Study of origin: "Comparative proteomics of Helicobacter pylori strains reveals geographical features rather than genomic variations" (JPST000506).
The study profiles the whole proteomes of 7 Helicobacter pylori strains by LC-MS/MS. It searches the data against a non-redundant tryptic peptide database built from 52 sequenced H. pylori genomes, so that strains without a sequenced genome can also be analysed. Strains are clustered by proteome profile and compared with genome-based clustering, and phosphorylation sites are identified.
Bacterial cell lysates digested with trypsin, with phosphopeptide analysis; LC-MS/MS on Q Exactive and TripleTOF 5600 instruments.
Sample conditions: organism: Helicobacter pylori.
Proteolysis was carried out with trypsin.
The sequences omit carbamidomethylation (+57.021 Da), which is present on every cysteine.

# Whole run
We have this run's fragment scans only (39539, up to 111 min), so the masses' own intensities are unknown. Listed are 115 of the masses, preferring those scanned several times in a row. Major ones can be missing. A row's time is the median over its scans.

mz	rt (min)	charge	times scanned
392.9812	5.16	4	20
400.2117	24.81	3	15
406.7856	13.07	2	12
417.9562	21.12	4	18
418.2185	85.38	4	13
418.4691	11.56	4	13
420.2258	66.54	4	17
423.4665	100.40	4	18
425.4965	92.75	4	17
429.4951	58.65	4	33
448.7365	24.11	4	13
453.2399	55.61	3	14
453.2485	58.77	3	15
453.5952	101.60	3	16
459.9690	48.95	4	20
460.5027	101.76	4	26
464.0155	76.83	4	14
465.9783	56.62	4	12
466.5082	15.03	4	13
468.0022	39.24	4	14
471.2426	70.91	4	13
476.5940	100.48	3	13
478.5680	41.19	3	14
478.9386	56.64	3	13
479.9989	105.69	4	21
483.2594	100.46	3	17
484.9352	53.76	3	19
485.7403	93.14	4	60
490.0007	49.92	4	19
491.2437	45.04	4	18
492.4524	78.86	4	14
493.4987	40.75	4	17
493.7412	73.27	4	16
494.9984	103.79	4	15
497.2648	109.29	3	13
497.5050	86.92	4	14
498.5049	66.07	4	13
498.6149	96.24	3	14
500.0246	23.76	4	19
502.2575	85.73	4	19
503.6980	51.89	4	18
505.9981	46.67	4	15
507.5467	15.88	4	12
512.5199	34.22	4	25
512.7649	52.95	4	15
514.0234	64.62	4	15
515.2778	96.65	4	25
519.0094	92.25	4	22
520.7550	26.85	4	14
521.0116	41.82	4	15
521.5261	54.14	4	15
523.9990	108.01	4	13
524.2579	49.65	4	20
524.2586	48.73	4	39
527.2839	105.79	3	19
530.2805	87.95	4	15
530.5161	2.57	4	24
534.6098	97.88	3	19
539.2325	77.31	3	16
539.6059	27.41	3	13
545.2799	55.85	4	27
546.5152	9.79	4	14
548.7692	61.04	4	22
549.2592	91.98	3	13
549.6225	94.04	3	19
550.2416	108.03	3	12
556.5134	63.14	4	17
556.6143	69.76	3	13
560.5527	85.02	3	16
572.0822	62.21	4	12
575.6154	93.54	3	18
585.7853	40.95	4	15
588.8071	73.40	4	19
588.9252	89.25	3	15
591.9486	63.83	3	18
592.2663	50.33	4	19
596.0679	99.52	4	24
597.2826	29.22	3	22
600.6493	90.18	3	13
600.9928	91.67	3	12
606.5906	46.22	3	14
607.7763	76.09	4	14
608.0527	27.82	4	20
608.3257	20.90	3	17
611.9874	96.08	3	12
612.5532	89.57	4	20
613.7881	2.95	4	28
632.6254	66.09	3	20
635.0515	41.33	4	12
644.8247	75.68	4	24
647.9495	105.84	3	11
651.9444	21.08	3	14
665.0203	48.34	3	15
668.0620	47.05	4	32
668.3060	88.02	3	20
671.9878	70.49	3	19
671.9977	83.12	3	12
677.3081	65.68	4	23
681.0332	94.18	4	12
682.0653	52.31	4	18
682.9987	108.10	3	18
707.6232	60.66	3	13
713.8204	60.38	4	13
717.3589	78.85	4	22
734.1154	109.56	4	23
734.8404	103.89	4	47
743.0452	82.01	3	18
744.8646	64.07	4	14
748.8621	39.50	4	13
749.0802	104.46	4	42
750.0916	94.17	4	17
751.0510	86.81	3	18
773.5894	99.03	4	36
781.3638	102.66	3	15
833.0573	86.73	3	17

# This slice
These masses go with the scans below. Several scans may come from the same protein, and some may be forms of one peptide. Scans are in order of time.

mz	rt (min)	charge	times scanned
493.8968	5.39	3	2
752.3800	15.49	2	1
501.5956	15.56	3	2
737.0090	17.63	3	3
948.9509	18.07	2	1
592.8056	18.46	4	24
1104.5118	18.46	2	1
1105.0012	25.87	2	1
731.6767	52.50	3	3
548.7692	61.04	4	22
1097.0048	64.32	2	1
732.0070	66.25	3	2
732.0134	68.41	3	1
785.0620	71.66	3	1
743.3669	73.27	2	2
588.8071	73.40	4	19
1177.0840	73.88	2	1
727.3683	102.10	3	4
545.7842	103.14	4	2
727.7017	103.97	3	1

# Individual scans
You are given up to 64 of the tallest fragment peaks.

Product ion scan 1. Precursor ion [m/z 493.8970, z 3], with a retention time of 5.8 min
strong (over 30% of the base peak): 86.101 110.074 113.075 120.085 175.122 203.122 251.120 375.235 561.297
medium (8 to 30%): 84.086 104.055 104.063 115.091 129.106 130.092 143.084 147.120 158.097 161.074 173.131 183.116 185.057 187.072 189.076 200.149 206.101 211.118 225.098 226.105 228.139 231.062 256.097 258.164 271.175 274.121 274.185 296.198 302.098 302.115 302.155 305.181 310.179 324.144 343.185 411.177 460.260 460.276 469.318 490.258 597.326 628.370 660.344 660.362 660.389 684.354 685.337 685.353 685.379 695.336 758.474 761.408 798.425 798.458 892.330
Labelled peaks:
y1 175.122
y3 375.235
y4 490.258
y5 561.297
y6 660.362
y7 761.408
b2 143.084
y1-NH3 158.097
y2-NH3 271.175
a2 115.091
int ADD 302.098
imm(M) 104.055
Candidate sequences:
  AADDASGMTVADSLR [near certain, 99%]
Source protein: Flagellin A (flaA, P0A0S1)

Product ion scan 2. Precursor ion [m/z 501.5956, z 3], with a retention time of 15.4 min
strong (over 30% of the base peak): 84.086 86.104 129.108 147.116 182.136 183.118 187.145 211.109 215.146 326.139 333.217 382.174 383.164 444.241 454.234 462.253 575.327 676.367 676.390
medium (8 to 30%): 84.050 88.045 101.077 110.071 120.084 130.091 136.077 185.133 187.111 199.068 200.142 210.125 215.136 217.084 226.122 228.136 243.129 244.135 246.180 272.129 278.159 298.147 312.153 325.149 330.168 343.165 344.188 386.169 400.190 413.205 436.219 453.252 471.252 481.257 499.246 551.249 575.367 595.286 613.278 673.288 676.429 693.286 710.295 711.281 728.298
Labelled peaks:
y1 147.116
y2 246.180
y3 333.217
y4 462.253
y5 575.327
y6 676.390
b2 228.136
b3 343.165
b4 400.190
b5 499.246
b6 613.278
b7 728.298
y1-NH3 130.091
y4-H2O 444.241
b2-H2O 210.125
b2-NH3 211.109
b3-H2O 325.149
b3-NH3 326.139
b4-H2O 382.174
b4-NH3 383.164
b5-H2O 481.257
b6-H2O 595.286
b7-H2O 710.295
b7-NH3 711.281
a2 200.142
a5 471.252
int SV 187.111
int TL-CO 187.145
int ES-H2O 199.068
int TL 215.136
int ES 217.084
int VDG 272.129
int LES-H2O 312.153
int LES 330.168
int TLE 344.188
int DGVN 386.169
Candidate sequences:
  QVDGVNDVTLESVK [near certain, 99%]
Source protein: Flagellin A (flaA, P0A0S1)

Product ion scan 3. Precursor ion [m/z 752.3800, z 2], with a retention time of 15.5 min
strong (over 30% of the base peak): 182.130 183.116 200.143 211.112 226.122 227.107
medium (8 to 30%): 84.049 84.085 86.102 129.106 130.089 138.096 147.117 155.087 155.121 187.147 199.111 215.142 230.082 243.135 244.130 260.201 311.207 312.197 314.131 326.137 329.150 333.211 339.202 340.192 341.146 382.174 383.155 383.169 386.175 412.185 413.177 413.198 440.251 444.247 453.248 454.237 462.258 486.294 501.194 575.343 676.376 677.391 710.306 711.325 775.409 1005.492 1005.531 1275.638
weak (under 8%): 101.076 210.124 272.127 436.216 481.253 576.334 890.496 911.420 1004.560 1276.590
Labelled peaks:
y1 147.117
y3 333.211
y4 462.258
y5 575.343
y6 676.376
y8 890.496
y9 1005.492
y12 1276.590
y1-NH3 130.089
y4-H2O 444.247
b2-H2O 210.124
b2-NH3 211.112
b3-NH3 326.137
b4-H2O 382.174
b4-NH3 383.155
b5-H2O 481.253
b9-H2O 911.420
a2 200.143
int VDG 272.127
y6 13C 677.391
Candidate sequences:
  QVDGVDDVTLESVK [likely, 80%]
  QVDGVNDVTLESVK via the M+1 peak [long shot, 20%]
Another sequence also explains some of the peaks.
Source protein: Flagellin A (flaA, P0A0S1) (or a close relative), if the peptide is right

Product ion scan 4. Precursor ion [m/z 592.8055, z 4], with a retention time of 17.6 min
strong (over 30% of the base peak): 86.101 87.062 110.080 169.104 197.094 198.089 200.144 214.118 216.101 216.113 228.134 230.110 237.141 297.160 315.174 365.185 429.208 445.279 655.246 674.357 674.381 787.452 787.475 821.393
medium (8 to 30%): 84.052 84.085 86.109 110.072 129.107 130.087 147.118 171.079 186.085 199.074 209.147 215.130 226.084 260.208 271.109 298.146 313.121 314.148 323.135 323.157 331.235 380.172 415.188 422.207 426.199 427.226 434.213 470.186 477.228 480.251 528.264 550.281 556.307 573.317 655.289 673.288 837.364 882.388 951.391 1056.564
Labelled peaks:
y1 147.118
y3 331.235
y4 445.279
y5 573.317
y6 674.381
y7 787.475
y15^2 821.393
b2 214.118
b3 315.174
b4 429.208
y1-NH3 130.087
y5-NH3 556.307
y10-NH3 1056.564
b2-NH3 197.094
b3-H2O 297.160
b3-NH3 298.146
int QNA 314.148
int TQNA 415.188
int QNAL 427.226
int M[Oxidation]NAH 470.186
imm(H) 110.072
Candidate sequences:
  VNTNINAM[Oxidation]NAHVQSALTQNALK [very likely, 90%]
Source protein: Flagellin A (flaA, P0A0S1)

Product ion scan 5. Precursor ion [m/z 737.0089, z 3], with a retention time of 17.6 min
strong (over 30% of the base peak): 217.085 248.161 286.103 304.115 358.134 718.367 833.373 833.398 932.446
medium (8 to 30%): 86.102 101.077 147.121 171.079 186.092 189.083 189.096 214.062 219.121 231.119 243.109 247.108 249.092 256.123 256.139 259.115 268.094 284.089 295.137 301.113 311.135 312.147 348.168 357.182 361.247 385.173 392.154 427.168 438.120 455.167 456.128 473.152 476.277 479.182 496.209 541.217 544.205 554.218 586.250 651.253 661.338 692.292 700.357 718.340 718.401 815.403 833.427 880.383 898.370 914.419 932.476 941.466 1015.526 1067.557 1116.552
Labelled peaks:
y2 248.161
y3 361.247
y4 476.277
y6 661.338
y7 718.367
y8 833.398
y9 932.476
b2 217.085
b3 304.115
y7-H2O 700.357
y8-H2O 815.403
y11-CH4SO 1116.552
b3-H2O 286.103
b4-H2O 385.173
b6-H2O 586.250
b10-H2O 898.370
a2 189.083
int GGQ 243.109
int GQD 301.113
int QDL 357.182
int N[Deamidated]GGQ 358.134
Candidate sequences:
  TDSVSNGPSALTM[Oxidation]VN[Deamidated]GGQDLTK [very likely, 90%]
Source protein: Flagellin A (flaA, P0A0S1)

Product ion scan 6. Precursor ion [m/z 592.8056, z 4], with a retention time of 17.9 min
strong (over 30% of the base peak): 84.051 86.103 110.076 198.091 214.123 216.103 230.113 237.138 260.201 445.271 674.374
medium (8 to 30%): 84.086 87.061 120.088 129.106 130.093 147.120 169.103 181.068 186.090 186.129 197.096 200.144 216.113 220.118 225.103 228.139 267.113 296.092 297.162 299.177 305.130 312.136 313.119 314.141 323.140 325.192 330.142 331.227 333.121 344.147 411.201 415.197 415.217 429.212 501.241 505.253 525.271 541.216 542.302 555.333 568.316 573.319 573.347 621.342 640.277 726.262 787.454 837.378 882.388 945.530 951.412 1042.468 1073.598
The same precursor as scan 4 and at about the same time. Recurring here: that scan's b2, b4, y3, y4 and y6.
Labelled peaks:
y2 260.201
y3 331.227
y4 445.271
y5 573.347
y6 674.374
y7 787.454
y9 945.530
y10 1073.598
b2 214.123
b4 429.212
b5 542.302
b2-NH3 197.096
b3-H2O 297.162
b4-H2O 411.201
b5-NH3 525.271
b10-NH3 1042.468
a2 186.129
int INA 299.177
int NTN-H2O 312.136
int NTN 330.142
int NAM[Oxidation] 333.121
int TQNA 415.197
Candidate sequences:
  VNTNINAM[Oxidation]NAHVQSALTQNALK [near certain, 99%]
Source protein: Flagellin A (flaA, P0A0S1)

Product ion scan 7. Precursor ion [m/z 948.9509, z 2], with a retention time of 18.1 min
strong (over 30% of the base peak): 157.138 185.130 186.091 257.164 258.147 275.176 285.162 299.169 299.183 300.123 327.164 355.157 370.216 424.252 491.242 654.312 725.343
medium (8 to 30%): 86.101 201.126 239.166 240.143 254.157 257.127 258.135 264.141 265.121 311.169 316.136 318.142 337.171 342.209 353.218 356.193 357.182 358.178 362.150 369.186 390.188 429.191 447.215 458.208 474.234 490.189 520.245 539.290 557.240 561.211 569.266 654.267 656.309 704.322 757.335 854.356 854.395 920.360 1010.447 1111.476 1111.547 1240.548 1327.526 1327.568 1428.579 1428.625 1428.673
Labelled peaks:
y2 275.176
y3 390.188
y4 491.242
y5 654.312
y6 725.343
y7 854.395
y9 1010.447
y10 1111.547
y11 1240.548
y12 1327.568
y13 1428.625
b2 185.130
b3 299.169
b4 370.216
y2-H2O 257.164
y2-NH3 258.147
y4-NH3 474.234
a2 157.138
a4 342.209
int VT 201.126
int YT 265.121
Candidate sequences:
  AINAVTSETGVEAYTDQK [near certain, 99%]
Source protein: Flagellin A (flaA, P0A0S1)

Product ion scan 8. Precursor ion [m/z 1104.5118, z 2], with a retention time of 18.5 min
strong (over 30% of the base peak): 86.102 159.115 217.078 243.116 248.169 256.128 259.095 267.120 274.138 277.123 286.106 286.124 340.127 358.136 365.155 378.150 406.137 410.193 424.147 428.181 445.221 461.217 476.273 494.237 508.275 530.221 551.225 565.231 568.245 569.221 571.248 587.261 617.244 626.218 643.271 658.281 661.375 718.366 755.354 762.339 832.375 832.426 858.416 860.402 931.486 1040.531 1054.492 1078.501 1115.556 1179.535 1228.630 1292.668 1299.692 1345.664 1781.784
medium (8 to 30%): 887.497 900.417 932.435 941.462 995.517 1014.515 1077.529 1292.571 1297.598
Against scan 5, the neutral mass is about 1.00 Da lighter. Shared peaks include that scan's b2, y4 and y7. Moved by the same mass: that scan's y9 to 931.486.
Labelled peaks:
y2 248.169
y4 476.273
y6 661.375
y7 718.366
y8 832.426
y9 931.486
y10 1078.501
y11 1179.535
y12 1292.668
b2 217.078
y10-CH4SO 1014.515
y13-CH4SO 1299.692
y13-H2O 1345.664
b3-H2O 286.106
b7-H2O 643.271
int PSA 256.128
int SVS 274.138
int GGQD 358.136
Candidate sequences:
  TDSVSNGPSALTM[Oxidation]VNGGQDLTK [very likely, 90%]
Source protein: Flagellin A (flaA, P0A0S1)

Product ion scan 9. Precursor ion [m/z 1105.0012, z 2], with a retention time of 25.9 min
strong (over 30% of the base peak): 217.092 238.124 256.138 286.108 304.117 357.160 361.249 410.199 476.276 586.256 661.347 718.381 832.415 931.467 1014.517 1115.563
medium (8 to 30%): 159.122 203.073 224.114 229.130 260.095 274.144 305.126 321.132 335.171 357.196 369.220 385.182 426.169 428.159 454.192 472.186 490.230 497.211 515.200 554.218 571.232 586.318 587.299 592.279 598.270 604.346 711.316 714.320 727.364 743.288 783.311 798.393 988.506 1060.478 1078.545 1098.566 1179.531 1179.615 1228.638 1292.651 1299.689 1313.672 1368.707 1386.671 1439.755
Labelled peaks:
y3 361.249
y4 476.276
y5 604.346
y6 661.347
y7 718.381
y8 832.415
y9 931.467
y10 1078.545
y11 1179.531
y12 1292.651
b2 217.092
b3 304.117
b5 490.230
y5-H2O 586.318
y5-NH3 587.299
y10-H2O 1060.478
y13-CH4SO 1299.689
y20-NH3^2 988.506
b3-H2O 286.108
b4-H2O 385.182
b5-H2O 472.186
int SDG 260.095
int SVS 274.144
int NGGQ 357.160
int PSAL 369.220
b3 13C 305.126
Candidate sequences:
  TDSVSDGPSALTM[Oxidation]VNGGQDLTK [near certain, 99%]
Source protein: Flagellin A (flaA, P0A0S1) (or a close relative)

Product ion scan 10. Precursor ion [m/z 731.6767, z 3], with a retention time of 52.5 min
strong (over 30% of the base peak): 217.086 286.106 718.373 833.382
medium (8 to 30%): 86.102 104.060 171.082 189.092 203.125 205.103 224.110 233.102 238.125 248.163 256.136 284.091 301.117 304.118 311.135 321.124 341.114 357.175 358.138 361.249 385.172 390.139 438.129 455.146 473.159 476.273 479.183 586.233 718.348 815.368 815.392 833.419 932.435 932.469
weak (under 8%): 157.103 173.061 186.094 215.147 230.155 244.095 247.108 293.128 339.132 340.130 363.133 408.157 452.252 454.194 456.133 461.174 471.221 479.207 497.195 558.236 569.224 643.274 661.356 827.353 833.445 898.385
Relative to scan 5, the neutral mass is about 16.00 Da lighter. The peaks in common include that scan's b2, b3, y2, y3, y4, y7, y8 and y9.
Labelled peaks:
y2 248.163
y3 361.249
y4 476.273
y6 661.356
y7 718.373
y8 833.382
y9 932.469
y14^2 718.348
b2 217.086
b3 304.118
y2-H2O 230.155
y8-H2O 815.392
b3-H2O 286.106
b4-H2O 385.172
b6-H2O 586.233
b7-H2O 643.274
b9-H2O 827.353
b10-H2O 898.385
a2 189.092
int QD 244.095
int GQD 301.117
int QDL 357.175
int N[Deamidated]GGQ 358.138
Candidate sequences:
  TDSVSNGPSALTMVN[Deamidated]GGQDLTK [very likely, 90%]
Source protein: Flagellin A (flaA, P0A0S1)

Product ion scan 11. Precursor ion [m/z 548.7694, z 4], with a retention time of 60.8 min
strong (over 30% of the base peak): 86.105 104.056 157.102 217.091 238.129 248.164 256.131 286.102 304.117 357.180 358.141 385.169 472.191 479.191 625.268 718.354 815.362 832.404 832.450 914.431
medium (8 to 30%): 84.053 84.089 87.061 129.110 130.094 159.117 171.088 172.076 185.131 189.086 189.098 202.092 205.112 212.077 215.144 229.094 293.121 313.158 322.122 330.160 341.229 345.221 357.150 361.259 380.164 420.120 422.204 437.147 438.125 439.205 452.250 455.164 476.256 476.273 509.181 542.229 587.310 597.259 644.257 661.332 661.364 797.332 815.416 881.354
Compared with scan 10, the neutral mass is about 0.96 Da lighter. Recurring here: scan 10's b2, b3, y2, y3, y4 and y6. Shifted by that mass: scan 10's y8 to 832.404.
Labelled peaks:
y2 248.164
y3 361.259
y4 476.273
y6 661.364
y7 718.354
y8 832.404
b2 217.091
b3 304.117
y5-NH3 587.310
y8-NH3 815.416
y9-NH3 914.431
b3-H2O 286.102
b4-H2O 385.169
b5-H2O 472.191
b7-NH3 644.257
a2 189.086
int NGG 229.094
int PSA 256.131
int GPSA 313.158
int NGGQ 357.150
int QDL 357.180
int GGQD 358.141
imm(M) 104.056
Candidate sequences:
  TDSVSNGPSALTMVNGGQDLTK [very likely, 90%]
Source protein: Flagellin A (flaA, P0A0S1)

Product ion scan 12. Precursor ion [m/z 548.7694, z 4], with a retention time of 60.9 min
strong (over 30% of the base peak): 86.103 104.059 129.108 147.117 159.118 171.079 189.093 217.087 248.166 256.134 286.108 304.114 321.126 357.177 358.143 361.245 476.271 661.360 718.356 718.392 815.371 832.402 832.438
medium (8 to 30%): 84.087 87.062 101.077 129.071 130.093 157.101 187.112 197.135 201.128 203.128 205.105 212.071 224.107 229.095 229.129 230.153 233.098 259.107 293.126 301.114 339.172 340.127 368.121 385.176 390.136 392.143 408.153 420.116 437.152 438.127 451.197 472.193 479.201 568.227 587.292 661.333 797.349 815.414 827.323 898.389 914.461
The same precursor as scan 11 and at about the same time. Shared peaks include scan 11's b2, b3, y2, y4, y6, y7 and y8.
Labelled peaks:
y1 147.117
y2 248.166
y3 361.245
y4 476.271
y6 661.360
y7 718.356
y8 832.402
b2 217.087
b3 304.114
y2-H2O 230.153
y5-NH3 587.292
y8-NH3 815.371
y9-NH3 914.461
b3-H2O 286.108
b4-H2O 385.176
b5-H2O 472.193
b9-H2O 827.323
b10-H2O 898.389
a2 189.093
int NGG 229.095
int TM 233.098
int PSA 256.134
int SNG 259.107
int GQD 301.114
int QDL 357.177
Candidate sequences:
  TDSVSNGPSALTMVNGGQDLTK [very likely, 90%]
Source protein: Flagellin A (flaA, P0A0S1)

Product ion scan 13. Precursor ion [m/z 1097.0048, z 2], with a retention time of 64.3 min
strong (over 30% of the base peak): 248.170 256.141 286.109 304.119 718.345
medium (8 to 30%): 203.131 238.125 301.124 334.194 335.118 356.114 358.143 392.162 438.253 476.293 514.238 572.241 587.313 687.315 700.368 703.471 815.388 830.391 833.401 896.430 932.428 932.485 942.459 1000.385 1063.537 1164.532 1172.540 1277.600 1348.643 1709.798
The same neutral mass as scan 10, at another charge, but 12 min later. Shared peaks include scan 10's b3, y2, y8 and y9.
Labelled peaks:
y2 248.170
y7 718.345
y8 833.401
y9 932.485
y10 1063.537
y11 1164.532
y12 1277.600
y13 1348.643
b3 304.119
y5-NH3 587.313
y7-H2O 700.368
y8-H2O 815.388
b3-H2O 286.109
Candidate sequences:
  TDSVSNGPSALTMVN[Deamidated]GGQDLTK [very likely, 90%]
Source protein: Flagellin A (flaA, P0A0S1)

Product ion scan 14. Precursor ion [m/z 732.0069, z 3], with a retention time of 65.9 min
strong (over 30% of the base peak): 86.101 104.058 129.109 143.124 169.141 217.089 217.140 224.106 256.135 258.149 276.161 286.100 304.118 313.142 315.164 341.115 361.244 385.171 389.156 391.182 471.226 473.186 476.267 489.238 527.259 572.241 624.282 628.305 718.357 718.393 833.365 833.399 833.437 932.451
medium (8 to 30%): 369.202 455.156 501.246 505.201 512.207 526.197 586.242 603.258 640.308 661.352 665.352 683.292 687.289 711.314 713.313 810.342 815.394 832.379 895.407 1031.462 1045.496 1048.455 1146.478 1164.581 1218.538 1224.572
Labelled peaks:
y3 361.244
y4 476.267
y6 661.352
y7 718.357
y18^2 895.407
b2 217.089
b3 304.118
b11 1031.462
y8-NH3 815.394
y10-NH3 1045.496
y13-H2O^2 665.352
b3-H2O 286.100
Candidate sequences:
  TDSTSNGPSALTMVNGGQDLTK [very likely, 90%]
Source protein: a variant or close relative of Flagellin A (flaA, P0A0S1)

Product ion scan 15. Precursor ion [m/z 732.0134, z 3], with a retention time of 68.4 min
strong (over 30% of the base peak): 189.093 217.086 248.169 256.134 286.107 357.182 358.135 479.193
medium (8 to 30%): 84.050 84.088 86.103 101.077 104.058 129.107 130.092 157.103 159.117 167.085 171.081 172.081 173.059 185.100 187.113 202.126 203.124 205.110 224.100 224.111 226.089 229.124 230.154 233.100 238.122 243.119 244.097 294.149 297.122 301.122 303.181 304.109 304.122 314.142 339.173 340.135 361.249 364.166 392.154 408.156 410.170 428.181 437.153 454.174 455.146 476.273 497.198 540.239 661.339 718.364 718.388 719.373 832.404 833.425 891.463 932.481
Same precursor as scan 14, but 3 min later. Recurring here: scan 14's b2, b3, y3, y4, y6 and y7.
Labelled peaks:
y2 248.169
y3 361.249
y4 476.273
y6 661.339
y7 718.364
y8 832.404
b2 217.086
b3 304.109
y2-H2O 230.154
y5-NH3^2 294.149
b3-H2O 286.107
a2 189.093
int GGQD 358.135
Candidate sequences:
  TDSTSNGPSALTMVNGGQDLTK [very likely, 85%]
  TDSVSDGPSALTMVNGGQDLTK via the M+1 peak [long shot, 5%]
Another sequence also explains some of the peaks.
Source protein: a variant or close relative of Flagellin A (flaA, P0A0S1)

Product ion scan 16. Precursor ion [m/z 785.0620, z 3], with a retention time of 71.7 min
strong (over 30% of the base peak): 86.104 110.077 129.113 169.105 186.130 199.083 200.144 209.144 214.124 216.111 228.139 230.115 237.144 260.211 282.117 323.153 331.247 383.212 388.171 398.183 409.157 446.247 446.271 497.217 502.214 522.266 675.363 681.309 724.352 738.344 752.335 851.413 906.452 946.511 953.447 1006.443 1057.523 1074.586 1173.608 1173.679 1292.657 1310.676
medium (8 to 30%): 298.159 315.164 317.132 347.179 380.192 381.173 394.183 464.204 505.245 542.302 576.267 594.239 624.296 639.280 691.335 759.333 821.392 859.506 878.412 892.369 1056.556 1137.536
Labelled peaks:
y3 331.247
y4 446.271
y6 675.363
y8 859.506
y9 946.511
y10 1074.586
y11 1173.679
y12 1310.676
y17^2 906.452
b2 214.124
b3 315.164
b5 542.302
y10-H2O 1056.556
y10-NH3 1057.523
y12-H2O 1292.657
a2 186.130
int NAM 317.132
int NAH 323.153
int AMNA 388.171
Candidate sequences:
  VNTNINAMNAHVQSALTQN[Deamidated]ALK [very likely, 95%]
Source protein: Flagellin A (flaA, P0A0S1)

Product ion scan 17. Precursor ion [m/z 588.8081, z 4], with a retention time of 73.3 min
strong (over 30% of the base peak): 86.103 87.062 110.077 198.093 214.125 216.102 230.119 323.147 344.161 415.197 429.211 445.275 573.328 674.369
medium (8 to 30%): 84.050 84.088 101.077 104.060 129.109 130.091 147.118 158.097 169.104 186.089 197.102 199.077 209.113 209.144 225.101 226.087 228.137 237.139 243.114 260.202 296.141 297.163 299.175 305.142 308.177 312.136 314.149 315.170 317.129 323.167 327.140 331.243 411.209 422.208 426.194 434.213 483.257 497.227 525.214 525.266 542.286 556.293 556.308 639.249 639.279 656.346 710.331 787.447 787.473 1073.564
Relative to scan 16, the neutral mass is about 0.96 Da lighter. Recurring here: that scan's b2, b3 and y3.
Labelled peaks:
y1 147.118
y2 260.202
y3 331.243
y4 445.275
y5 573.328
y6 674.369
y7 787.473
y10 1073.564
b2 214.125
b3 315.170
b4 429.211
b5 542.286
b6 656.346
y1-NH3 130.091
y5-NH3 556.308
b3-H2O 297.163
b4-H2O 411.209
b5-NH3 525.266
b7-NH3 710.331
int INA 299.175
int AHV 308.177
int QNA 314.149
int NAM 317.129
int NAH 323.147
int TQN 344.161
int TQNA 415.197
Candidate sequences:
  VNTNINAMNAHVQSALTQNALK [near certain, 99%]
Source protein: Flagellin A (flaA, P0A0S1)

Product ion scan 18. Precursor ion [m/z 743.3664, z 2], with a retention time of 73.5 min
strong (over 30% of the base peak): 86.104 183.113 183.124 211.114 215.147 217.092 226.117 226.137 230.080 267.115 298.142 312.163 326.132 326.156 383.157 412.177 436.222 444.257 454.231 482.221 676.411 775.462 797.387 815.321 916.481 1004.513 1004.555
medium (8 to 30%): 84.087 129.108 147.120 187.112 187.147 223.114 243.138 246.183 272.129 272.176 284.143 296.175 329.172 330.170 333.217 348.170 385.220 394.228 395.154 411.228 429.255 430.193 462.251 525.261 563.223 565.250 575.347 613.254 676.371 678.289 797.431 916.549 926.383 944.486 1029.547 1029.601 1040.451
Against scan 2, this peptide measures about 17.05 Da lighter. The peaks in common include scan 2's y2, y3 and y4.
Labelled peaks:
y2 246.183
y3 333.217
y4 462.251
y5 575.347
y6 676.371
y7 775.462
y9 1004.513
b2 211.114
b3 326.132
b4 383.157
b5 482.221
y4-H2O 444.257
a2 183.113
a3 298.142
a5 454.231
int VDG 272.129
int LES 330.170
int NDVT 430.193
Candidate sequences:
  [Gln->pyro-Glu]-QVDGVNDVTLESVK [near certain, 99%]
Source protein: Flagellin A (flaA, P0A0S1)

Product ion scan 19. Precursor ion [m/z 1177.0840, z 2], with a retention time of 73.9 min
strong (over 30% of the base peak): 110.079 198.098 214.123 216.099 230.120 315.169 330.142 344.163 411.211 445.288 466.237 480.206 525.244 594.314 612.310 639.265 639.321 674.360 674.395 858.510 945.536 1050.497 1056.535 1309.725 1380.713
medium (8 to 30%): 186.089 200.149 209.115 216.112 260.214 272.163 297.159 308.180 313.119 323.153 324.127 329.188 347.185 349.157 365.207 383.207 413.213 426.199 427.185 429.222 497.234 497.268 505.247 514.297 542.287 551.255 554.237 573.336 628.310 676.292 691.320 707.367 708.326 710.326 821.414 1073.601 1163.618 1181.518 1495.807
Compared with scan 17, this peptide measures about 0.95 Da heavier. Recurring here: that scan's b2, b3, b4, b5 and y5.
Labelled peaks:
y4 445.288
y5 573.336
y6 674.395
y8 858.510
y9 945.536
y10 1073.601
y12 1309.725
y13 1380.713
y14 1495.807
b2 214.123
b3 315.169
b4 429.222
b5 542.287
b11 1181.518
y10-NH3 1056.535
b3-H2O 297.159
b4-H2O 411.211
b6-NH3 639.321
b7-NH3 710.326
a5 514.297
int SAL 272.163
int N[Deamidated]AH 324.127
int TNI 329.188
int NTN 330.142
int TQN 344.163
int NINA 413.213
Candidate sequences:
  VNTNINAMN[Deamidated]AHVQSALTQNALK [very likely, 95%]
Source protein: Flagellin A (flaA, P0A0S1)

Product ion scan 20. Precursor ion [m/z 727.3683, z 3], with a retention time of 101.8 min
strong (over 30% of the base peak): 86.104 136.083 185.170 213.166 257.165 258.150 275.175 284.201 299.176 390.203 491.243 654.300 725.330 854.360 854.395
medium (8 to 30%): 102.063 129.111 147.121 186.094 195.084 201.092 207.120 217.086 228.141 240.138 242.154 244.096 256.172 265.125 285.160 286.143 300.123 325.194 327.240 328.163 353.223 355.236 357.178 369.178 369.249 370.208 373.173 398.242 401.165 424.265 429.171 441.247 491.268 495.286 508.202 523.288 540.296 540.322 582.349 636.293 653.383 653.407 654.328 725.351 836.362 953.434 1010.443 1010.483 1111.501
Relative to scan 7, this peptide measures about 283.20 Da heavier. Shared peaks include scan 7's y2, y4, y5, y6 and y7. Moved by the same mass: that scan's b4 to 653.407 (b7 here).
Labelled peaks:
y2 275.175
y3 390.203
y4 491.243
y5 654.300
y6 725.351
y7 854.395
y8 953.434
y9 1010.483
y10 1111.501
b2 213.166
b3 284.201
b4 355.236
b6 582.349
b7 653.407
y2-H2O 257.165
y2-NH3 258.150
y3-NH3 373.173
y5-H2O 636.293
y7-H2O 836.362
a2 185.170
a4 327.240
int EA 201.092
int SE 217.086
int VAA 242.154
int DQ 244.096
int AAI 256.172
int NAV 285.160
int GVE 286.143
int AIN 299.176
int GVEA 357.178
int AAIN 370.208
int INAV 398.242
int YTDQ 508.202
Candidate sequences:
  LVAAINAVTSETGVEAYTDQK [near certain, 99%]
Source protein: Flagellin A (flaA, P0A0S1)

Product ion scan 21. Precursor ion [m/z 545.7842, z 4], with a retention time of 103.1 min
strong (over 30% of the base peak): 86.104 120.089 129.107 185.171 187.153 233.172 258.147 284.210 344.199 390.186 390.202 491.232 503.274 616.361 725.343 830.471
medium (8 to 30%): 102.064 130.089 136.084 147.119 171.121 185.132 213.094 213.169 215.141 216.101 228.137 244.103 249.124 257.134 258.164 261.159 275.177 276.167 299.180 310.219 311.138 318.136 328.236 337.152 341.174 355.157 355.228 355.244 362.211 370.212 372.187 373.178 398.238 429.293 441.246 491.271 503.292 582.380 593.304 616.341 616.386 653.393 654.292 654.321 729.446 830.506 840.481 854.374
Same neutral mass as scan 20, in a different charge state. Shared peaks include that scan's b4, b7, y2, y3, y4 and y6.
Labelled peaks:
y2 275.177
y3 390.202
y4 491.232
y5 654.321
y6 725.343
y7 854.374
b4 355.228
b6 582.380
b7 653.393
y1-NH3 130.089
y2-NH3 258.147
y3-H2O 372.187
y3-NH3 373.178
a2 185.171
int AAIN 370.212
int INAV 398.238
Candidate sequences:
  LVAAINAVTSETGVEAYTDQK [very likely, 90%]
Source protein: Flagellin A (flaA, P0A0S1)

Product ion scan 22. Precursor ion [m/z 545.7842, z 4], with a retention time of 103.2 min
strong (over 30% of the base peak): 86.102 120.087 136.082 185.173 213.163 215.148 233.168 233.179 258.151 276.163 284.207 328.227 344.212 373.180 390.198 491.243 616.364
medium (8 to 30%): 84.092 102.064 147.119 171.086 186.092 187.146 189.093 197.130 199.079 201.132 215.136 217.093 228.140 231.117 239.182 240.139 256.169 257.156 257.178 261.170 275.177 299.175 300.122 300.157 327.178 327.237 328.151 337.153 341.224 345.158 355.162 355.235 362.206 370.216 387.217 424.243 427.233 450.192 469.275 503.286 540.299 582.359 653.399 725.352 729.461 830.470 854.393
Same precursor as scan 21 and at about the same time. The peaks in common include scan 21's b4, b7, y2, y3, y4, y6 and y7.
Labelled peaks:
y2 275.177
y3 390.198
y4 491.243
y6 725.352
y7 854.393
b2 213.163
b3 284.207
b4 355.235
b6 582.359
b7 653.399
y2-NH3 258.151
y3-NH3 373.180
a4 327.237
int AAI 256.169
int AIN 299.175
int VEA 300.157
int AAIN 370.216
Candidate sequences:
  LVAAINAVTSETGVEAYTDQK [near certain, 99%]
Source protein: Flagellin A (flaA, P0A0S1)

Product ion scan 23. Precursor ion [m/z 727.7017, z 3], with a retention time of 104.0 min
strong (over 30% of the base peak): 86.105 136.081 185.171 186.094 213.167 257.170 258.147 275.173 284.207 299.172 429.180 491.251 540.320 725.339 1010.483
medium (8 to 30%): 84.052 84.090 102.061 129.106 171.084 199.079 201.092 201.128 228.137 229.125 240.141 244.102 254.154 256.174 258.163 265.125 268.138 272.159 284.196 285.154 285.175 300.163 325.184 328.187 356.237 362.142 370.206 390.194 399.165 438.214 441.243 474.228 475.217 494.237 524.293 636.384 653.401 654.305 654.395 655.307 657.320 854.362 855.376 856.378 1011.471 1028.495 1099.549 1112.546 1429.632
Labelled peaks:
y2 275.173
y3 390.194
y4 491.251
y5 654.305
y6 725.339
y7 854.362
y9 1010.483
b2 213.167
b3 284.196
b7 653.401
y2-NH3 258.147
y4-NH3 474.228
y12-H2O^2 655.307
b7-NH3 636.384
a2 185.171
int AVT-H2O 254.154
int AVT 272.159
int NAV 285.154
int AIN 299.172
int AAIN 370.206
b7 13C 654.395
y7 13C 855.376
y9 13C 1011.471
Candidate sequences:
  LVAAINAVTSETGVEAYTDQK via the M+1 peak [toss-up, 45%]
  LVAAIN[Deamidated]AVTSETGVEAYTDQK [long shot, 10%]
The 1 Da shift has two readings: isotope or deamidation.
Source protein: Flagellin A (flaA, P0A0S1), if the peptide is right

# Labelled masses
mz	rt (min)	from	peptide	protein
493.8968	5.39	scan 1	AADDASGMTVADSLR	flaA
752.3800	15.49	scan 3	QVDGVDDVTLESVK (uncertain)	flaA (or a close relative), if the peptide is right
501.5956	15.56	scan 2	QVDGVNDVTLESVK	flaA
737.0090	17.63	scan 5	TDSVSNGPSALTM[Oxidation]VN[Deamidated]GGQDLTK	flaA
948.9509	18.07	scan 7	AINAVTSETGVEAYTDQK	flaA
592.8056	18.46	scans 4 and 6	VNTNINAM[Oxidation]NAHVQSALTQNALK	flaA
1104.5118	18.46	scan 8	TDSVSNGPSALTM[Oxidation]VNGGQDLTK	flaA
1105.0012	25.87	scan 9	TDSVSDGPSALTM[Oxidation]VNGGQDLTK	flaA (or a close relative)
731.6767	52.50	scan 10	TDSVSNGPSALTMVN[Deamidated]GGQDLTK	flaA
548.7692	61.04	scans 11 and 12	TDSVSNGPSALTMVNGGQDLTK	flaA
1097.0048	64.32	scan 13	TDSVSNGPSALTMVN[Deamidated]GGQDLTK	flaA
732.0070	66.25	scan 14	TDSTSNGPSALTMVNGGQDLTK	a variant or close relative of flaA
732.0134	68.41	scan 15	TDSTSNGPSALTMVNGGQDLTK	a variant or close relative of flaA
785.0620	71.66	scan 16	VNTNINAMNAHVQSALTQN[Deamidated]ALK	flaA
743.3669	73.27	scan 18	[Gln->pyro-Glu]-QVDGVNDVTLESVK	flaA
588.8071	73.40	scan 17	VNTNINAMNAHVQSALTQNALK	flaA
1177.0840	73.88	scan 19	VNTNINAMN[Deamidated]AHVQSALTQNALK	flaA
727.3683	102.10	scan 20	LVAAINAVTSETGVEAYTDQK	flaA
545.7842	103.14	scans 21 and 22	LVAAINAVTSETGVEAYTDQK	flaA
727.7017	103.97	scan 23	LVAAINAVTSETGVEAYTDQK via the M+1 peak (only a guess)	flaA, if the peptide is right

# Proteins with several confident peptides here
- Scans 1, 2, 4, 5, 6, 7, 8, 9, 10, 11, 12, 13, 14, 15, 16, 17, 18, 19, 20, 21 and 22: 8 peptides of Flagellin A (flaA, P0A0S1) or of its close relatives. Scans 3 and 23 may belong here too.